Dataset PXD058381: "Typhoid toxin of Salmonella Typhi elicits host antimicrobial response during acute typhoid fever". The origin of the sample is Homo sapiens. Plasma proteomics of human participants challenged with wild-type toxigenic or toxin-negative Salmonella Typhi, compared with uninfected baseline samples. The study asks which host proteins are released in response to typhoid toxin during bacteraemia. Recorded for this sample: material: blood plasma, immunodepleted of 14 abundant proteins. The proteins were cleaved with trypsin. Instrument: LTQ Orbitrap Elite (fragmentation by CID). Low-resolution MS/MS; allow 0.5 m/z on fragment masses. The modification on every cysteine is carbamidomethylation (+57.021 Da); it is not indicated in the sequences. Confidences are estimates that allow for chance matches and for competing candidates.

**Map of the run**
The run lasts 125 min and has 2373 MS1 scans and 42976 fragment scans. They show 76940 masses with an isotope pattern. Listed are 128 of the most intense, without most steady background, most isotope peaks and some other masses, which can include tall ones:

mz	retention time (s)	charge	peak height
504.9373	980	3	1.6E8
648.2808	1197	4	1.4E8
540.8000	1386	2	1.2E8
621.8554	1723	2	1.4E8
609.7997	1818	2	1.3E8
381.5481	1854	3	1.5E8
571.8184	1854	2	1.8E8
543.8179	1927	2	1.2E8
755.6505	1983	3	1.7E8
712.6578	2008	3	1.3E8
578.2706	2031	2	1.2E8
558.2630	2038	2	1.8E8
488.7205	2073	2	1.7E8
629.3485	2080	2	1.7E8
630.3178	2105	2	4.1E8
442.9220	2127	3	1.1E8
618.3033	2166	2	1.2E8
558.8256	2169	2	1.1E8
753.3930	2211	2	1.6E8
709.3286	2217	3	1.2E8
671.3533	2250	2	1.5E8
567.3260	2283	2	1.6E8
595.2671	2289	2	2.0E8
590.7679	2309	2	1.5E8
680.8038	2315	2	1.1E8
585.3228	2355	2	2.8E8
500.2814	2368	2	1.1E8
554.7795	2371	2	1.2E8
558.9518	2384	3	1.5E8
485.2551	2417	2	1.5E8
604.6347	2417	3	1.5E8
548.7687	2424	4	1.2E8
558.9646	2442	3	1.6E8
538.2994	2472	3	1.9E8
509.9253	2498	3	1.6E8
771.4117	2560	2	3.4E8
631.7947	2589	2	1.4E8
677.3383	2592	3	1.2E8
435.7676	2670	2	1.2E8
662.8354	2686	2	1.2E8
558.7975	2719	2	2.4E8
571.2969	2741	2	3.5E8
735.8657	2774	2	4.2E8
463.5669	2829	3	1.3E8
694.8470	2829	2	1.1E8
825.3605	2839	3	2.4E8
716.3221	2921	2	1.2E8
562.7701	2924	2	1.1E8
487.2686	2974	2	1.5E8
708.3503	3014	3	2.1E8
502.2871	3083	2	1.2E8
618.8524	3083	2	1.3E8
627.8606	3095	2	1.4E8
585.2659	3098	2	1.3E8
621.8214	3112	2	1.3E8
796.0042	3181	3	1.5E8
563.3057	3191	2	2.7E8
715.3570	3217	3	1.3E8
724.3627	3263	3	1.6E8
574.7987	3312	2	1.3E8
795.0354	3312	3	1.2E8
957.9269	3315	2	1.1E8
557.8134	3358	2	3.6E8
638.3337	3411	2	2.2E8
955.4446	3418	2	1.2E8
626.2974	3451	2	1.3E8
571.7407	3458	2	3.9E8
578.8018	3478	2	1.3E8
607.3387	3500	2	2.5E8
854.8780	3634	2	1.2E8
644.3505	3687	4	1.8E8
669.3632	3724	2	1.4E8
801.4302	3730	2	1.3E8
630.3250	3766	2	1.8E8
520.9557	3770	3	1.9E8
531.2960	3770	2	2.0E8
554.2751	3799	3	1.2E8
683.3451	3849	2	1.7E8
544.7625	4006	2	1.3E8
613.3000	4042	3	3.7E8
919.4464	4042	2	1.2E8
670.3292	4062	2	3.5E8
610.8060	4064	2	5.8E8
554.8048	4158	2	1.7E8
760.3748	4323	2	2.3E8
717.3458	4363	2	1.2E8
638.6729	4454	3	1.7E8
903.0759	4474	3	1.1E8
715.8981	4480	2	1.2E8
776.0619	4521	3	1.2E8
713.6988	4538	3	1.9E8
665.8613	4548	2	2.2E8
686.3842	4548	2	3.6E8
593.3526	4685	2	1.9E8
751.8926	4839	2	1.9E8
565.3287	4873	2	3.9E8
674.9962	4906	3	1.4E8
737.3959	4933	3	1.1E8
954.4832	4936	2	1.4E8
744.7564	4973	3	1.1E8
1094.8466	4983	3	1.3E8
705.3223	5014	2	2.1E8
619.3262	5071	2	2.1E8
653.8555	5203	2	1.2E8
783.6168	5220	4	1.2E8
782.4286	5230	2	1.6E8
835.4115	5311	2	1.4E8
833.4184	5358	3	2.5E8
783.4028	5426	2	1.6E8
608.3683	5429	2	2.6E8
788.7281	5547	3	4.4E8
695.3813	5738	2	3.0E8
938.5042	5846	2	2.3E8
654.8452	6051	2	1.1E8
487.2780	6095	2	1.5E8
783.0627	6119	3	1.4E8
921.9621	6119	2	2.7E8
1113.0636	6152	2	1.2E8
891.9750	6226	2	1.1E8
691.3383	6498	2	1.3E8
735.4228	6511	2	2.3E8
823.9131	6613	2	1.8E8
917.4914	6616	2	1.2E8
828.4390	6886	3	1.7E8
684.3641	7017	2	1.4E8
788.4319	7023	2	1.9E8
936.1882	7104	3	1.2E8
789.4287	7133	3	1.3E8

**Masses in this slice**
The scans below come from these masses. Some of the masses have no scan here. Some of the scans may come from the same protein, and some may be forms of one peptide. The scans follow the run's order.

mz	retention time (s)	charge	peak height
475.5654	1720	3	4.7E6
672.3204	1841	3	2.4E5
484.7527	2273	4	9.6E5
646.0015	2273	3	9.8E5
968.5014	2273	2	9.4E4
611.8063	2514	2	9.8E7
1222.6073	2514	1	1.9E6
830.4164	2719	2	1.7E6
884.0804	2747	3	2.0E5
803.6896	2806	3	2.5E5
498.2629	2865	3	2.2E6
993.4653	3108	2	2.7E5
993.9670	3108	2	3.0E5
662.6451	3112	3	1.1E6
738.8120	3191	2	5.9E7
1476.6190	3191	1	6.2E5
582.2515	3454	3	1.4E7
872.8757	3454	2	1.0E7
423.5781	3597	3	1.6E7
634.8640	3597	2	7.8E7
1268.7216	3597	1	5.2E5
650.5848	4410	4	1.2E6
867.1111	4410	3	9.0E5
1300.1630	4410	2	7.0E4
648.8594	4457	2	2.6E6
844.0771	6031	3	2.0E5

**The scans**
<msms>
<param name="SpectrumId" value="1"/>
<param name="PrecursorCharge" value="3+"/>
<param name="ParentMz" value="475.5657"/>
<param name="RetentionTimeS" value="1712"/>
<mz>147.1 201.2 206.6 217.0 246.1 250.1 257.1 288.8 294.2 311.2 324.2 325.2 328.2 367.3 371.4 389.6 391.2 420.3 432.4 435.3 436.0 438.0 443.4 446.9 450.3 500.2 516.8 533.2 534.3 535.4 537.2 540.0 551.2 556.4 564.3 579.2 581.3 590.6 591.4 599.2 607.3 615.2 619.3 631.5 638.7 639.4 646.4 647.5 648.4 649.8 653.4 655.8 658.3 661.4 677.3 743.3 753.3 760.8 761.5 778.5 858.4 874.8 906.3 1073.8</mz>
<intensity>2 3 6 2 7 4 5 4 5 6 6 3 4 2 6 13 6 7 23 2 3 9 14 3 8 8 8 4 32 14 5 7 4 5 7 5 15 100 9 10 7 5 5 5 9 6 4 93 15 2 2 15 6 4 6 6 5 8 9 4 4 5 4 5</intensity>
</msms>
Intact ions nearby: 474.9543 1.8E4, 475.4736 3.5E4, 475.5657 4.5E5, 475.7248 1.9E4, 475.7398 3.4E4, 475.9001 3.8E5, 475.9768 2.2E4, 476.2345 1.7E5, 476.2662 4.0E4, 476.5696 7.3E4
Peak labels:
147.1	y_1 +K
420.3	y_4 +GN(deam)T
534.3	y_5 +N
324.2	y_6²⁺ +L
516.8	y_9²⁺ +KQE
590.6	y_10²⁺ +F
432.4	y_11³⁺ +N
246.1	b_2 +MN
778.5	b_6
389.6	b_6²⁺
638.7	y_11-H2O²⁺ or y_11-NH3²⁺
647.5	y_11²⁺ or y_6
535.4	y_5 13C
Putative peptide: MNFKQELNGN(deam)TK
Confidence: uncertain
Also possible: MNFKQELN(deam)GNTK (uncertain)
Protein: Apolipoprotein B-100 (APOB, P04114)

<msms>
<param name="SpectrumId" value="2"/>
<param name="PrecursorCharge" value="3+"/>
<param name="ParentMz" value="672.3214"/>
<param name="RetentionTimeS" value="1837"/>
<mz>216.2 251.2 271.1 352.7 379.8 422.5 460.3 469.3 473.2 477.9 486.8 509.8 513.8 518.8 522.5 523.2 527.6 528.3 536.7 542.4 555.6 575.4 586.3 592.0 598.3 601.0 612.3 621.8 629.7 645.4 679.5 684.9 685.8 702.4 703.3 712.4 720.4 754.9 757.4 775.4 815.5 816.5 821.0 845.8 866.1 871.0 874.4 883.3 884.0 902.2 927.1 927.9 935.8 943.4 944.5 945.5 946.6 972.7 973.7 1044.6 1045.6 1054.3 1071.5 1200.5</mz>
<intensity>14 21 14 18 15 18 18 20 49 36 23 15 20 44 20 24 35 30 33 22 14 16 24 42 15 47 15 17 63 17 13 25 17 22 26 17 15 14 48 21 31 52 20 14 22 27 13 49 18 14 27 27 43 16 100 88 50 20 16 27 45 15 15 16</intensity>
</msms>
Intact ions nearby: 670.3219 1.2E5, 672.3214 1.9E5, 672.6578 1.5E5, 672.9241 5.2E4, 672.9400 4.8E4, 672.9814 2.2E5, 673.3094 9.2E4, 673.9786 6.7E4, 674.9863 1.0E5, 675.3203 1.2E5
Peak labels: nothing assigned
Putative peptide: unidentified

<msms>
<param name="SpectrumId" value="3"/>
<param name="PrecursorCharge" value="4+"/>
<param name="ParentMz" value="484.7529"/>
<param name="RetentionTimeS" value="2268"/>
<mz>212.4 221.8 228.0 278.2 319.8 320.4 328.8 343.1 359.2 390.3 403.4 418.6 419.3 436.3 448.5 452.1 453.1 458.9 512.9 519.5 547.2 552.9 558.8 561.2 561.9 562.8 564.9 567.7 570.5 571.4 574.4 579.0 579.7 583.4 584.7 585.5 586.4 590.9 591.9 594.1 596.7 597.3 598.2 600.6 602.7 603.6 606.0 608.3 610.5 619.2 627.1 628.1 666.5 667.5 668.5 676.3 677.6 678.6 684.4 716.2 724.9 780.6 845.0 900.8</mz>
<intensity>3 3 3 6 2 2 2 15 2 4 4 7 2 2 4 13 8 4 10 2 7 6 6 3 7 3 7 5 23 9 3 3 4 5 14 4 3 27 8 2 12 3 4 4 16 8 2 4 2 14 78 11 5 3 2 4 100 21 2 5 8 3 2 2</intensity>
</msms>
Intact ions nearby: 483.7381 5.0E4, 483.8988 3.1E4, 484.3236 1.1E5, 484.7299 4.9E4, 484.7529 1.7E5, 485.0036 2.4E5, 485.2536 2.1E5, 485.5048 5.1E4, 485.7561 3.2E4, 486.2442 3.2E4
Peak labels:
512.9	y_8²⁺
627.1	y_10²⁺ +LD
677.6	y_11²⁺ +T
228.0	b_2 +IN
583.4	b_5 +NQL
684.4	b_6 +T
452.1	y_11³⁺ or b_4-H2O
570.5	y_9²⁺ or y_14³⁺
Putative peptide: INNQLTLDSNTKYFHK
Confidence: secure
Protein: Apolipoprotein B-100 (APOB, P04114)

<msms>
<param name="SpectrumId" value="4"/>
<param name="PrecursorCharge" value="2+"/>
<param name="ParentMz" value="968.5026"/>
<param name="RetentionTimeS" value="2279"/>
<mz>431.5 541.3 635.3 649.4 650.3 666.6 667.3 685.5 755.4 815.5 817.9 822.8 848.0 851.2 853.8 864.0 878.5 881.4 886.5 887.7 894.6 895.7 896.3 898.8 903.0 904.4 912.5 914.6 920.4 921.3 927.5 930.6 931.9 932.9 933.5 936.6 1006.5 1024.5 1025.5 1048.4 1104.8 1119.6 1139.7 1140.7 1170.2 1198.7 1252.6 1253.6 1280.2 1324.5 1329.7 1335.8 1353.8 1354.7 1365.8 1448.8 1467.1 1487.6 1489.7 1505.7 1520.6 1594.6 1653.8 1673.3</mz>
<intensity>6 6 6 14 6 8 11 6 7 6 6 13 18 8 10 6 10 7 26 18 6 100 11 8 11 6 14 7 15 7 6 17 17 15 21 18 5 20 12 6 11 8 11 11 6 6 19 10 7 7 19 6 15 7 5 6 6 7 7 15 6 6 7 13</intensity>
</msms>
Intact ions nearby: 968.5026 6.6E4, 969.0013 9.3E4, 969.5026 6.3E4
Peak labels:
1024.5	y_8
1139.7	y_9 +D
1252.6	y_10 +L
1353.8	y_11 +T
912.5	b_8
1505.7	b_13
895.7	b_15²⁺ +FH
920.4	y_7-NH3
1006.5	y_8-H2O
1335.8	y_11-H2O
1448.8	y_12-H2O
903.0	y_15-H2O²⁺
667.3	b_6-NH3
894.6	b_8-H2O
921.3	y_7-NH3 13C
1025.5	y_8 13C
1253.6	y_10 13C
1354.7	y_11 13C
Putative peptide: INNQLTLDSNTKYFHK
Confidence: secure
Protein: Apolipoprotein B-100 (APOB, P04114)

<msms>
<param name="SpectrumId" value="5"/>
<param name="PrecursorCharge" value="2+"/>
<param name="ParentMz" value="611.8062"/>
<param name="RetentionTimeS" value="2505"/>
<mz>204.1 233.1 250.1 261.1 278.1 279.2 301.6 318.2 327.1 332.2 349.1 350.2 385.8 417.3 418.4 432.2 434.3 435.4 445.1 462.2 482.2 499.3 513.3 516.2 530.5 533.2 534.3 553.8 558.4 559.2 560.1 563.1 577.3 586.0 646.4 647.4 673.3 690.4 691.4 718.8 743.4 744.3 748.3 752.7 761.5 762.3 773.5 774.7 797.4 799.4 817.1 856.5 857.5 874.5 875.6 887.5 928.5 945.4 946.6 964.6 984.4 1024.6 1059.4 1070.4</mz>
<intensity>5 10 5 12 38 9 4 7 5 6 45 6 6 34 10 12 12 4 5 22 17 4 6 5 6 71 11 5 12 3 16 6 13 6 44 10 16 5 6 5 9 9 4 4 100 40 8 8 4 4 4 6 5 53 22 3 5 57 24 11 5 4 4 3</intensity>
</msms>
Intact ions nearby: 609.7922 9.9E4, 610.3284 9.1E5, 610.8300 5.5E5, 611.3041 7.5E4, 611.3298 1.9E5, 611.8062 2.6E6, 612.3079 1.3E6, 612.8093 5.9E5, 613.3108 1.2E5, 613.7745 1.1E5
Peak labels:
204.1	y_2 +GK
318.2	y_3 +N
432.2	y_4 +N
533.2	y_5 +T
646.4	y_6 +L
761.5	y_7 +D
874.5	y_8 +L
945.4	y_9 +A
530.5	y_10²⁺ +N
278.1	b_2 +YN
349.1	b_3 +A
462.2	b_4 +L
577.3	b_5 +D
690.4	b_6 +L
516.2	y_5-NH3
743.4	y_7-H2O
856.5	y_8-H2O
928.5	y_9-NH3
261.1	b_2-NH3
332.2	b_3-NH3
445.1	b_4-NH3
560.1	b_5-NH3
673.3	b_6-NH3
773.5	b_7-H2O
887.5	b_8-H2O
250.1	a_2
434.3	a_4
350.2	b_3 13C
534.3	y_5 13C
647.4	y_6 13C
762.3	y_7 13C
875.6	y_8 13C
946.6	y_9 13C
Putative peptide: YNALDLTNNGK
Confidence: secure
Protein: Apolipoprotein B-100 (APOB, P04114)

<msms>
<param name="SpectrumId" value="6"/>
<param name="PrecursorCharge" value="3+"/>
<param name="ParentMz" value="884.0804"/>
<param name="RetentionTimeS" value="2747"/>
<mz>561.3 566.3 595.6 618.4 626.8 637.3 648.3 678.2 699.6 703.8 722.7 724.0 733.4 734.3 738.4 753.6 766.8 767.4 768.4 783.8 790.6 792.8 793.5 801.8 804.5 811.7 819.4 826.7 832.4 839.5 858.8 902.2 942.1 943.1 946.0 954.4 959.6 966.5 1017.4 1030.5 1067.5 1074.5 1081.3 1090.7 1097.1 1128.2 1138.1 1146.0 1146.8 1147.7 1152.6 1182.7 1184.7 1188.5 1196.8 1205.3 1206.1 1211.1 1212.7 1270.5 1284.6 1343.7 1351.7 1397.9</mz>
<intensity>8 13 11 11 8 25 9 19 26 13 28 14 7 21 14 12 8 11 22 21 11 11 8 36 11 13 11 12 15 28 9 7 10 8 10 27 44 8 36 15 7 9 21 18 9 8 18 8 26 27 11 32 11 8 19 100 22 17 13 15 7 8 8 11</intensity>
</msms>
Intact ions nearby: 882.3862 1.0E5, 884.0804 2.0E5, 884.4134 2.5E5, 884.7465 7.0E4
Peak labels:
768.4	y_6
839.5	y_7 +A
954.4	y_8 +D
1067.5	y_9 +L
1182.7	y_10 +D
1397.9	y_12 +SQ
699.6	y_12²⁺
959.6	y_16²⁺
1017.4	y_17²⁺ +N(deam)
1205.3	y_20²⁺ +TQF
618.4	b_5
733.4	b_6 +N(deam)
792.8	b_13²⁺
942.1	b_16²⁺ +LDA
1090.7	b_9 or y_18²⁺
Putative peptide: LKTQFN(deam)NNEYSQDLDAYNTKDK
Confidence: probable
Also possible: LKTQFNN(deam)NEYSQDLDAYNTKDK (outside chance)
Protein: Apolipoprotein B-100 (APOB, P04114)

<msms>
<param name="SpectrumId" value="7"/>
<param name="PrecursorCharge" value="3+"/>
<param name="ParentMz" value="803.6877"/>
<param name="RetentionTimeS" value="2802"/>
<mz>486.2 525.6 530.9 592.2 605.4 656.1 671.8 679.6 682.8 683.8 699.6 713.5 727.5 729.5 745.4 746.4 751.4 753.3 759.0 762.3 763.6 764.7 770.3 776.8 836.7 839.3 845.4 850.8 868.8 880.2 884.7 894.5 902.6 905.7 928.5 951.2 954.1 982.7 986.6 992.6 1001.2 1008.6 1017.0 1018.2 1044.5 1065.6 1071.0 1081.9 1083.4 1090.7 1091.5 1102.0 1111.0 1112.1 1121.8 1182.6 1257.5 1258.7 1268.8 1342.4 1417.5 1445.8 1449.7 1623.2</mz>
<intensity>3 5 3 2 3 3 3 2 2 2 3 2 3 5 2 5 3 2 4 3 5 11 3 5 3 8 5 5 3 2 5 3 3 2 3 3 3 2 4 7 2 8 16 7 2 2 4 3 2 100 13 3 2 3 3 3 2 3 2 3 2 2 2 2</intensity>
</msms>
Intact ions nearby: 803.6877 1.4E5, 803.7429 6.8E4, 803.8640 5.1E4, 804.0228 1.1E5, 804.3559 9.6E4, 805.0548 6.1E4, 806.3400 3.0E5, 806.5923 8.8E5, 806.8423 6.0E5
Peak labels:
1182.6	y_10
699.6	y_12²⁺ +SQ
845.4	y_14²⁺ +EY
1017.0	y_17²⁺ +NNN(deam)
1090.7	y_18²⁺ +F
751.4	y_6-NH3
Putative peptide: TQFNNN(deam)EYSQDLDAYNTKDK
Confidence: outside chance
Also possible: TQFNN(deam)NEYSQDLDAYNTKDK (outside chance); TQFN(deam)NNEYSQDLDAYNTKDK (outside chance)
Protein: Apolipoprotein B-100 (APOB, P04114)

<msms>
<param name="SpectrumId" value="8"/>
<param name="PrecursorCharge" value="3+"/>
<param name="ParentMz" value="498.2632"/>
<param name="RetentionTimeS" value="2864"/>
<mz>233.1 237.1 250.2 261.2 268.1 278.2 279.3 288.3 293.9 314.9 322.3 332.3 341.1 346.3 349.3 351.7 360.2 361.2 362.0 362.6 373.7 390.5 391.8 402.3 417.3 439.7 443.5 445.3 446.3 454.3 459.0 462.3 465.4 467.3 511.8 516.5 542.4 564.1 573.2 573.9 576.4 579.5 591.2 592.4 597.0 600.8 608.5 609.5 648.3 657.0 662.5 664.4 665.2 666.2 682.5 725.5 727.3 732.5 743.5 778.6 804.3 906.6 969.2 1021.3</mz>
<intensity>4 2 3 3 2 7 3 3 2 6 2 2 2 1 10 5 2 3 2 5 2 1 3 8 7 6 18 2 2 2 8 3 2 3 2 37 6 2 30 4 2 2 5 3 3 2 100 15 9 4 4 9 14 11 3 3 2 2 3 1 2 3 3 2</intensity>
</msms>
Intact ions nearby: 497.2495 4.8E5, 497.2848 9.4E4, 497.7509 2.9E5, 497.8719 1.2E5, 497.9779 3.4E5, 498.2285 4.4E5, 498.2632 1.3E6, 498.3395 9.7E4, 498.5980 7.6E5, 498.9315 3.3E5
Against scan 5, this peptide measures about 270.17 Da heavier. Shared peaks include scan 5's b_2, b_3 and b_4. Moved by the same mass, divided by the ion's charge: that scan's y_10²⁺ to 665.2 (y_12²⁺ here).
Peak labels:
288.3	y_2 +LR
351.7	y_6²⁺
402.3	y_7²⁺ +T
459.0	y_8²⁺ +L
516.5	y_9²⁺ +D
573.2	y_10²⁺ +L
608.5	y_11²⁺ +A
665.2	y_12²⁺ +N
278.2	b_2 +YN
349.3	b_3 +A
462.3	b_4 +L
250.2	a_2
Putative peptide: YNALDLTNN(deam)GKLR
Confidence: uncertain
Also possible: YNALDLTN(deam)NGKLR (uncertain)
Protein: Apolipoprotein B-100 (APOB, P04114)

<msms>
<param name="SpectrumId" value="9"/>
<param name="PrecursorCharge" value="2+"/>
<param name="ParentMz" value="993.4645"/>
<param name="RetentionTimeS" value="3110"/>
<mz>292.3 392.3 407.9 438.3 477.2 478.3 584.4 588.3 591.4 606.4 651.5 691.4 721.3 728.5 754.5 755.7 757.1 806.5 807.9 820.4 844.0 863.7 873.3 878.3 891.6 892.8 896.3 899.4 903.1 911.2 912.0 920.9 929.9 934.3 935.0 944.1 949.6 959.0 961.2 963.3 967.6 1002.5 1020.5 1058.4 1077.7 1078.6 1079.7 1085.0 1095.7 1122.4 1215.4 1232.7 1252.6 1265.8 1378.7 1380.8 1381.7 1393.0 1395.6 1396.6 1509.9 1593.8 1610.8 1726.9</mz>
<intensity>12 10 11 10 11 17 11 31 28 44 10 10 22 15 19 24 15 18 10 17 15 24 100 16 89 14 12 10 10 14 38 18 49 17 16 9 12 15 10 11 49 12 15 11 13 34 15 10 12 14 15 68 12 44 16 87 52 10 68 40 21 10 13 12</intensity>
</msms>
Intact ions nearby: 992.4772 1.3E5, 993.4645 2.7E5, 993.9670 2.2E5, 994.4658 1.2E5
Peak labels:
477.2	y_4
606.4	y_5 +E
967.6	y_8 +FVD
1095.7	y_9 +Q
1232.7	y_10 +H
1395.6	y_11 +Y
873.3	y_14²⁺ +SFD
591.4	b_5
754.5	b_6 +Y
891.6	b_7 +H
1265.8	b_10 +QFV
1380.8	b_11 +D
1509.9	b_12 +E
1610.8	b_13 +T
949.6	y_8-H2O
1077.7	y_9-H2O
1078.6	y_9-NH3
1378.7	y_11-NH3
1726.9	y_14-H2O
1002.5	b_8-NH3
1593.8	b_13-NH3
892.8	b_7 13C
1079.7	y_9-NH3 13C
1381.7	b_11 13C
1396.6	y_11 13C
Putative peptide: LKSFDYHQFVDETNDK
Confidence: secure
Protein: Apolipoprotein B-100 (APOB, P04114)

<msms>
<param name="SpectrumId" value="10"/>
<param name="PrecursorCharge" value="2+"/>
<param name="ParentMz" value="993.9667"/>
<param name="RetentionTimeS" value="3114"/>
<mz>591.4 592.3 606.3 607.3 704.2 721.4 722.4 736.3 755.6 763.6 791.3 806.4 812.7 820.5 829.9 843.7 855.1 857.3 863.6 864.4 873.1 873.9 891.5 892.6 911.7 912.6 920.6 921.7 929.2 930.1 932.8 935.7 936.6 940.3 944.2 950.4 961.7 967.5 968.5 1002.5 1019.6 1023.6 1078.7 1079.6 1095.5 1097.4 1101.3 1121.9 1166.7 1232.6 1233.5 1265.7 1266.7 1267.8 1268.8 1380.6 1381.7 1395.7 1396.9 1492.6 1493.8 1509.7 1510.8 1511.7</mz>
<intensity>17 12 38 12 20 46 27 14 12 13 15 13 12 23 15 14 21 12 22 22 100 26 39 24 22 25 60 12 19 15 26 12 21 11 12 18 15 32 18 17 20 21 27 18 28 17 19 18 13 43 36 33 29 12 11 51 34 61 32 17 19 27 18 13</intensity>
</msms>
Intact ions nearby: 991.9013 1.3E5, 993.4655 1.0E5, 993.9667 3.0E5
Peak labels:
606.3	y_5
721.4	y_6 +D
820.5	y_7 +V
967.5	y_8 +F
1095.5	y_9 +Q
1232.6	y_10 +H
1395.7	y_11 +Y
873.1	y_14²⁺ +SFD
591.4	b_5
891.5	b_7 +YH
1019.6	b_8 +Q
1166.7	b_9 +F
1265.7	b_10 +V
1380.6	b_11 +D
1509.7	b_12 +E
920.6	b_15²⁺ +TND
1002.5	b_8-NH3
607.3	y_5 13C
722.4	y_6 13C
892.6	b_7 13C
968.5	y_8 13C
1233.5	y_10 13C
1266.7	b_10 13C
1381.7	b_11 13C
Putative peptide: LKSFDYHQFVDETNDK picked at isotope +1
Confidence: secure
Protein: Apolipoprotein B-100 (APOB, P04114)

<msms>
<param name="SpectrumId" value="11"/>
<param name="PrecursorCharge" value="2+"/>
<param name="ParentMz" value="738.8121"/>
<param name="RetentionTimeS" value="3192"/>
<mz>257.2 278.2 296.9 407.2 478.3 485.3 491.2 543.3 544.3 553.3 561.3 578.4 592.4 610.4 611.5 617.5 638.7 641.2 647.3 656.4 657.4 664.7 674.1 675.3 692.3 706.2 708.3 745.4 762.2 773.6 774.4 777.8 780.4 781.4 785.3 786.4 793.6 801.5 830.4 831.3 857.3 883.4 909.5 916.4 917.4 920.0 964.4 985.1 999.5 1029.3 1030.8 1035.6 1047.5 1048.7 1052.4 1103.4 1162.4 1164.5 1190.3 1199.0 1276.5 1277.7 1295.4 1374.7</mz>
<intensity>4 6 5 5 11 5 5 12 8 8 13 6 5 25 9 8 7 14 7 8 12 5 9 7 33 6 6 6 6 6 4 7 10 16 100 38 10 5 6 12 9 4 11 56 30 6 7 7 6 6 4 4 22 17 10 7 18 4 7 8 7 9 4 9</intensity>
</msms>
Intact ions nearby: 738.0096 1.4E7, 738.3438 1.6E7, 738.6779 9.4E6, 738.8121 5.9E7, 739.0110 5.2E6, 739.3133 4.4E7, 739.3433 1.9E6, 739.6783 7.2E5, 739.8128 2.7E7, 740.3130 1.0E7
Peak labels:
278.2	y_2 +MK
407.2	y_3 +E
478.3	y_4 +A
641.2	y_5 +Y
785.3	y_7 +GS
916.4	y_8 +M
1047.5	y_9 +M
1162.4	y_10 +D
1276.5	y_11 +N
638.7	y_11²⁺
561.3	b_5
692.3	b_6 +M
999.5	b_9 +GSY
1029.3	y_9-H2O
543.3	b_5-H2O
1052.4	b_10-H2O
786.4	y_7 13C
917.4	y_8 13C
Putative peptide: LSNDMMGSYAEMK
Confidence: secure
Protein: Apolipoprotein B-100 (APOB, P04114)

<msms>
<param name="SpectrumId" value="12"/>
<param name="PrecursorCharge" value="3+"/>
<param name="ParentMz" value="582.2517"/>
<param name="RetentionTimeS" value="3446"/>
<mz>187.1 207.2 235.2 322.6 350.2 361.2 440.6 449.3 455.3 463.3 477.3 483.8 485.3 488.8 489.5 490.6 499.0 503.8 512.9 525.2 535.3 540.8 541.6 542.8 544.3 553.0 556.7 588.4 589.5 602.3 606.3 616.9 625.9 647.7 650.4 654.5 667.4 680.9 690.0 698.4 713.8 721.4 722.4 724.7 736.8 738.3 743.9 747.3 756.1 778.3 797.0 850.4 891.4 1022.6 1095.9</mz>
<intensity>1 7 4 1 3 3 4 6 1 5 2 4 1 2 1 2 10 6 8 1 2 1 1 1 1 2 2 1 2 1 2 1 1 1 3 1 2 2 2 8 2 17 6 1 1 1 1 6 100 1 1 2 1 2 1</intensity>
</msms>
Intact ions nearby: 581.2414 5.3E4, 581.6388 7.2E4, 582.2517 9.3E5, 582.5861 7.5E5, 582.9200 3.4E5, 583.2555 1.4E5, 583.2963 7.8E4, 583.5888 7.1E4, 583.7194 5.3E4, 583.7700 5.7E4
Against scan 9, the neutral mass is about 241.18 Da lighter. Recurring here: that scan's y_5. Moved by the same mass: that scan's b_5 to 350.2 (b_3 here), b_7 to 650.4 (b_5 here).
Peak labels:
606.3	y_5
721.4	y_6 +D
361.2	y_6²⁺
698.4	y_11²⁺
756.1	y_12²⁺ +D
235.2	b_2 +SF
350.2	b_3 +D
650.4	b_5 +YH
463.3	b_7²⁺ +QF
512.9	b_8²⁺ +V
503.8	b_8-H2O²⁺
207.2	a_2
722.4	y_6 13C
Putative peptide: SFDYHQFVDETNDK
Confidence: secure
Protein: Apolipoprotein B-100 (APOB, P04114)

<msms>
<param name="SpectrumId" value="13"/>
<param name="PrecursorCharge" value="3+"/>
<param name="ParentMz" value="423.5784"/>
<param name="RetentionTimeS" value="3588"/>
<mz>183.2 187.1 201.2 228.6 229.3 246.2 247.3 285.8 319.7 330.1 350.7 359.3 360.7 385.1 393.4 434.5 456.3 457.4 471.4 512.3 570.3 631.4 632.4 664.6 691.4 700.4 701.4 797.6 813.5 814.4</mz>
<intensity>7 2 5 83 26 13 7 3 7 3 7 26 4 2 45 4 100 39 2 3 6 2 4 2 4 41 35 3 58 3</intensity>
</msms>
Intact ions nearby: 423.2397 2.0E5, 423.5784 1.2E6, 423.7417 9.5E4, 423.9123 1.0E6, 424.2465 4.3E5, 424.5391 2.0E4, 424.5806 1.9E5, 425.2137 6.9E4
Peak labels:
246.2	y_2 +AR
359.3	y_3 +L
813.5	y_7
700.4	b_6
350.7	b_6²⁺
201.2	a_2
228.6	b_4²⁺ or y_4²⁺
456.3	y_4 or b_4
814.4	y_7 13C
Putative peptide: DLKVEDIPLAR
Confidence: secure
Protein: Apolipoprotein B-100 (APOB, P04114)

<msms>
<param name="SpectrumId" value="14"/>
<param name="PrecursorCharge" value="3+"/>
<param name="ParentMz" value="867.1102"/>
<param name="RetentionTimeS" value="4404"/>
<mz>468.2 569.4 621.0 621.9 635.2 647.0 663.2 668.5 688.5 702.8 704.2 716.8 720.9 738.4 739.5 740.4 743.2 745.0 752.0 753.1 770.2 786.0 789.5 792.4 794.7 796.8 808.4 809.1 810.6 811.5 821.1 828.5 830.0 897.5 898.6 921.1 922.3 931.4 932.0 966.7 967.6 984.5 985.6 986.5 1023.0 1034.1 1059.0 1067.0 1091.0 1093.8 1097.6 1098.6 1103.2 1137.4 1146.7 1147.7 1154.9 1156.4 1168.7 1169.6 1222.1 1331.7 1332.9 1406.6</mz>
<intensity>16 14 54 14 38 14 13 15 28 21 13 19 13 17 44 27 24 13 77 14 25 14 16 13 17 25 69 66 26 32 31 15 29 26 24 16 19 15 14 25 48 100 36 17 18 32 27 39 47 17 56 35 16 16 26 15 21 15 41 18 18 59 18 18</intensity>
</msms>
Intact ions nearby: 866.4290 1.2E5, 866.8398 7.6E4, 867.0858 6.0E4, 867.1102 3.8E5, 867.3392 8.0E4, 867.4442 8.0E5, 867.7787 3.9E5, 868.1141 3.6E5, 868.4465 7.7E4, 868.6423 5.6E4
Peak labels:
468.2	y_4
668.5	y_6 +LS
739.5	y_7 +A
810.6	y_8 +A
897.5	y_9 +S
984.5	y_10 +S
1097.6	y_11 +I
1168.7	y_12 +A
1331.7	y_13 +Y
1091.0	y_20²⁺
1154.9	y_21²⁺ +Q
635.2	b_11²⁺
752.0	b_13²⁺ +YA
808.4	b_14²⁺ +I
621.0	b_17³⁺ +SSA
966.7	b_18²⁺ +A
1023.0	b_19²⁺ +L
1067.0	b_20²⁺ +S
740.4	y_7 13C
985.6	y_10 13C
1098.6	y_11 13C
1169.6	y_12 13C
Putative peptide: GAYQNNEIKHIYAISSAALSASYK
Confidence: secure
Protein: Apolipoprotein B-100 (APOB, P04114)

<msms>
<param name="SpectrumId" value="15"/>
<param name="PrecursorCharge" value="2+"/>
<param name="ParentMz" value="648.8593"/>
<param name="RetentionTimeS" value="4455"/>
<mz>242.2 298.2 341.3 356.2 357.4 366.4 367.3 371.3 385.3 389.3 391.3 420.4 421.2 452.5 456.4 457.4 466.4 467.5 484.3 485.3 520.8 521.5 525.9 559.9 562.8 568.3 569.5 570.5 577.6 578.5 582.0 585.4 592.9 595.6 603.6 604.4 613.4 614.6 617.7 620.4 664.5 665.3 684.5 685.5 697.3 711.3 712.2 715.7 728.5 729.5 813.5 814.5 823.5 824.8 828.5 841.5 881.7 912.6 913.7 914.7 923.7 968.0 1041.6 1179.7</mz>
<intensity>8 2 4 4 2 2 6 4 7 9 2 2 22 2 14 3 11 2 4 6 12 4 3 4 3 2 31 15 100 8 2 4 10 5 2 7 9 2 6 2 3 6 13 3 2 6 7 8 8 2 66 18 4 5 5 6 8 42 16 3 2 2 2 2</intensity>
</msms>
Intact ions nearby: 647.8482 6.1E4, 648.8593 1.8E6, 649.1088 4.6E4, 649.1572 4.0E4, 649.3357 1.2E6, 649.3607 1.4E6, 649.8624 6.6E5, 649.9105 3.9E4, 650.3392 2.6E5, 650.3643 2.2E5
Peak labels: nothing assigned
Putative peptide: unidentified

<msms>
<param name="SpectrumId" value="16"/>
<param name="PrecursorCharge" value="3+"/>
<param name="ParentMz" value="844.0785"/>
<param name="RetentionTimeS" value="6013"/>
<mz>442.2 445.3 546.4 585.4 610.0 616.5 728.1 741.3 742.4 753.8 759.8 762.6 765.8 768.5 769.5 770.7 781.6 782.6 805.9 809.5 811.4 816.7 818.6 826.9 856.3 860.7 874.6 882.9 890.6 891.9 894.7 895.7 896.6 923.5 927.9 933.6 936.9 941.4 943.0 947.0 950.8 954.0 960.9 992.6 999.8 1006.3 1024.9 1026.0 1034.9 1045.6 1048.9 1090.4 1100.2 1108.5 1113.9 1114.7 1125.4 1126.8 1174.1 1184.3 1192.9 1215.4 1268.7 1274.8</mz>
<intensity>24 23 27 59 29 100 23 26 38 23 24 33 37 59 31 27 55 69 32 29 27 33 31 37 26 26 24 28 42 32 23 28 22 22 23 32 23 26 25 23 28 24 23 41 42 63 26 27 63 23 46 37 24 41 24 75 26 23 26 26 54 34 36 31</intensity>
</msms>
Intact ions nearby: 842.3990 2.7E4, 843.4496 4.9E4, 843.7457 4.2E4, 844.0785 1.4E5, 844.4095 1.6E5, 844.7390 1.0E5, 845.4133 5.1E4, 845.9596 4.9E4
Peak labels: nothing assigned
Putative peptide: not identified

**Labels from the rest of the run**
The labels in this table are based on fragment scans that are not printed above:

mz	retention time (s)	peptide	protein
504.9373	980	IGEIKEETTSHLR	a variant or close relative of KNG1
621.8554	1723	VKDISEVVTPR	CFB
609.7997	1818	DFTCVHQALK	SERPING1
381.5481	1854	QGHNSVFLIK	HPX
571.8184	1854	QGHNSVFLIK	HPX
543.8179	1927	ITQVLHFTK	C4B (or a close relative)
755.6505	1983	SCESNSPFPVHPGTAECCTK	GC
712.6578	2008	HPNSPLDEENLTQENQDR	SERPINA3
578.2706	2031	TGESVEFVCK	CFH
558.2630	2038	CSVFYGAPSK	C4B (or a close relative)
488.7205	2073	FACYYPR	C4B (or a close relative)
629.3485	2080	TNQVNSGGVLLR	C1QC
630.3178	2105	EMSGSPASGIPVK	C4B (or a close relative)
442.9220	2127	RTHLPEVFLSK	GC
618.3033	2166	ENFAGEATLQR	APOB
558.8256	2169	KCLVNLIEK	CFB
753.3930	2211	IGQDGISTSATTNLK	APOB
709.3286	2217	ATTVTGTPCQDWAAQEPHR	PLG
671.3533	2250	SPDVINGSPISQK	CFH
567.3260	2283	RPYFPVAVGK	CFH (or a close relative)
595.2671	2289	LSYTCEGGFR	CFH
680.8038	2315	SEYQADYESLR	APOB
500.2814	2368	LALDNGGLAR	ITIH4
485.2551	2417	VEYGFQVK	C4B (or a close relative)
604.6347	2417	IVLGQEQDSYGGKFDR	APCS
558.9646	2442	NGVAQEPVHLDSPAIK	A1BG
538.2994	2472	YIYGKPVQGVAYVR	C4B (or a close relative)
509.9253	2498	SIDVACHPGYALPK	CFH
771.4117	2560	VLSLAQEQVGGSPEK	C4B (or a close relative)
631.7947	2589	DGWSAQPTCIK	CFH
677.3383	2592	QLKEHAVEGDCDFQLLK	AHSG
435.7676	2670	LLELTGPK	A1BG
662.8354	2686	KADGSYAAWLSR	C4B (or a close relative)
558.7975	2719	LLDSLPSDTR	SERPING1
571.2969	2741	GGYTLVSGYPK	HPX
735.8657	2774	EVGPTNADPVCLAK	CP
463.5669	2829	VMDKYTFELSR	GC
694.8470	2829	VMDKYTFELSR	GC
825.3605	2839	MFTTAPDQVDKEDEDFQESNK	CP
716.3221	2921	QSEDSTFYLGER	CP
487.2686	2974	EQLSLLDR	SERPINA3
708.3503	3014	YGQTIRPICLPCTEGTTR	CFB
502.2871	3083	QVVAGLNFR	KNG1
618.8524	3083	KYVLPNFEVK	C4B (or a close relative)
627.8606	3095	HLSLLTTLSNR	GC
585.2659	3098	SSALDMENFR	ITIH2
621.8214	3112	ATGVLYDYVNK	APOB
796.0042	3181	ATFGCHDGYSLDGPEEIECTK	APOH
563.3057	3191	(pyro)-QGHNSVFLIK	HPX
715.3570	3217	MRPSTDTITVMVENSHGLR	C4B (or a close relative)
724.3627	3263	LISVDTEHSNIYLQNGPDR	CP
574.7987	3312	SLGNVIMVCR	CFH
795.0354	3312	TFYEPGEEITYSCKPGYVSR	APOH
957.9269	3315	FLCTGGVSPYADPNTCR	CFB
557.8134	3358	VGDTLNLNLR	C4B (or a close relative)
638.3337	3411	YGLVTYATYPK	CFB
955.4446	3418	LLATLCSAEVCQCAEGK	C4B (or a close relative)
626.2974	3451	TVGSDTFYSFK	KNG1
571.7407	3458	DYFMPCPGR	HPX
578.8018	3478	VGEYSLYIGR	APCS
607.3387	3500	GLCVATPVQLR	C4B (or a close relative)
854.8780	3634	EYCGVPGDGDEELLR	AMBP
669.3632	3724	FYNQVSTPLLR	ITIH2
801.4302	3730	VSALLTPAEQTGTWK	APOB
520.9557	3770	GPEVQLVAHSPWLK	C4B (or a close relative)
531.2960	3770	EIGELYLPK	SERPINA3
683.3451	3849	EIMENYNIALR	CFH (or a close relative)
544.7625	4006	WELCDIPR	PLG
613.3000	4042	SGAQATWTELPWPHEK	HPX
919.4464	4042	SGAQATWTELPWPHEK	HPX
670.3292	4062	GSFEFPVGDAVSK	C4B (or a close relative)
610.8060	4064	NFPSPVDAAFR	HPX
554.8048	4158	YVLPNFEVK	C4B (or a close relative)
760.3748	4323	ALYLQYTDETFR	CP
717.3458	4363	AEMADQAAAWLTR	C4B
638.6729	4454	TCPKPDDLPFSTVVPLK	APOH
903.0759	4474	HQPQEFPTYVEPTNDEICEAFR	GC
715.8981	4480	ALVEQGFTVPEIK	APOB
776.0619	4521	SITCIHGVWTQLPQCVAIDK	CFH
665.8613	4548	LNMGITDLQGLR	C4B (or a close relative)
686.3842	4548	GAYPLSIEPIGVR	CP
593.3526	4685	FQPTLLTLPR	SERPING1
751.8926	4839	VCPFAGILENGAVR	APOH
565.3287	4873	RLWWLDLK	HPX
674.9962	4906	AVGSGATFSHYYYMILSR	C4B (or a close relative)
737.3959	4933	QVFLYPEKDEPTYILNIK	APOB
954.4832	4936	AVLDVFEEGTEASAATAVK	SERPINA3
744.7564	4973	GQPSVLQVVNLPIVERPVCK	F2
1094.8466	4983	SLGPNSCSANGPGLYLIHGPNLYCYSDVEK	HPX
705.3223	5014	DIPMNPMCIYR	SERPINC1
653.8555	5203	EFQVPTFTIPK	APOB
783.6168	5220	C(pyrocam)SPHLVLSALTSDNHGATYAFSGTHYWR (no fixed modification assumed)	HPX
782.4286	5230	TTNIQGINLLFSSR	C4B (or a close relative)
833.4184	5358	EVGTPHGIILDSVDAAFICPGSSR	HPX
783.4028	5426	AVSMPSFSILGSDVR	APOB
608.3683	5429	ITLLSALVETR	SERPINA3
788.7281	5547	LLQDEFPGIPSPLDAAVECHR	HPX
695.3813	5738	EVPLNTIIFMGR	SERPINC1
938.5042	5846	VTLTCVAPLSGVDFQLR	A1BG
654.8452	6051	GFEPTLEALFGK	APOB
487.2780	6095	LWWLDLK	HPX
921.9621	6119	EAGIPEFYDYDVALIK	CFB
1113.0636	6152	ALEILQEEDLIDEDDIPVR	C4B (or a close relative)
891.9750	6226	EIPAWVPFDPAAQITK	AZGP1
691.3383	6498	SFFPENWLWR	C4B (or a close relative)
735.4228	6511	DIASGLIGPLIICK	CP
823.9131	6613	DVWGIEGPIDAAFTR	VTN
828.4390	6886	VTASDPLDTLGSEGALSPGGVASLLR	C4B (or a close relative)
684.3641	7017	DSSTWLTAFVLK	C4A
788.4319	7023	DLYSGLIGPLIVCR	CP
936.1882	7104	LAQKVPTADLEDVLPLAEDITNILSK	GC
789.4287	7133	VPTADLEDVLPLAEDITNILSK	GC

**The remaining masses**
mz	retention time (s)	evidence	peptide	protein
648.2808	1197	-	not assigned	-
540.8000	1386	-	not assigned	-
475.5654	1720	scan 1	MNFKQELNGN(deam)TK (site uncertain)	APOB
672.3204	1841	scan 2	not assigned	-
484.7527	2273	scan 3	INNQLTLDSNTKYFHK	APOB
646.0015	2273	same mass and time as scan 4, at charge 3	INNQLTLDSNTKYFHK	APOB
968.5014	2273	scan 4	INNQLTLDSNTKYFHK	APOB
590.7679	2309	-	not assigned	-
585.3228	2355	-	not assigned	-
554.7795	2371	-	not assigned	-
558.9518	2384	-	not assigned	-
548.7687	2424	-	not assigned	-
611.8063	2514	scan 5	YNALDLTNNGK	APOB
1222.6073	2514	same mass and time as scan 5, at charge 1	YNALDLTNNGK	APOB
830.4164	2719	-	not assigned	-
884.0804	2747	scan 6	LKTQFN(deam)NNEYSQDLDAYNTKDK (site uncertain)	APOB
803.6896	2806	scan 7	TQFNNN(deam)EYSQDLDAYNTKDK (site uncertain)	APOB
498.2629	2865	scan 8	YNALDLTNN(deam)GKLR (site uncertain)	APOB
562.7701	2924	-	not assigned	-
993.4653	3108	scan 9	LKSFDYHQFVDETNDK	APOB
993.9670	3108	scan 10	LKSFDYHQFVDETNDK picked at isotope +1	APOB
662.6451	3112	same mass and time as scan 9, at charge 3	LKSFDYHQFVDETNDK	APOB
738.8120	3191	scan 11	LSNDMMGSYAEMK	APOB
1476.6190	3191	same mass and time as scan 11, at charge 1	LSNDMMGSYAEMK	APOB
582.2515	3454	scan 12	SFDYHQFVDETNDK	APOB
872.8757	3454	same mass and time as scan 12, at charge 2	SFDYHQFVDETNDK	APOB
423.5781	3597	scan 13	DLKVEDIPLAR	APOB
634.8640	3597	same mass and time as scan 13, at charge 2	DLKVEDIPLAR	APOB
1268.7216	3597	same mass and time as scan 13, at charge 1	DLKVEDIPLAR	APOB
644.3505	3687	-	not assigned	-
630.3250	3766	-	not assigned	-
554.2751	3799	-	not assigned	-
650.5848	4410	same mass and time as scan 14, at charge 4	GAYQNNEIKHIYAISSAALSASYK	APOB
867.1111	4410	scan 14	GAYQNNEIKHIYAISSAALSASYK	APOB
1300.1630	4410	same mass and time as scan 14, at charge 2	GAYQNNEIKHIYAISSAALSASYK	APOB
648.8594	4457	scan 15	not assigned	-
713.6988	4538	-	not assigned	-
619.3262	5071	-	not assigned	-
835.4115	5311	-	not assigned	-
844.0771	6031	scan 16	not assigned	-
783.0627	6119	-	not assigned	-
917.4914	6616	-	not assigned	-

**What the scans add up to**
- Scans 1, 3, 4, 5, 6, 7, 8, 9, 10, 11, 12, 13 and 14: 11 peptides of Apolipoprotein B-100 (APOB, P04114). These scans cover residues 1738-1750, 1803-1815, 1829-1852, 1983-2004, 2427-2442, 2695-2705, 2877-2892 and 3438-3449 of its 4563 residues.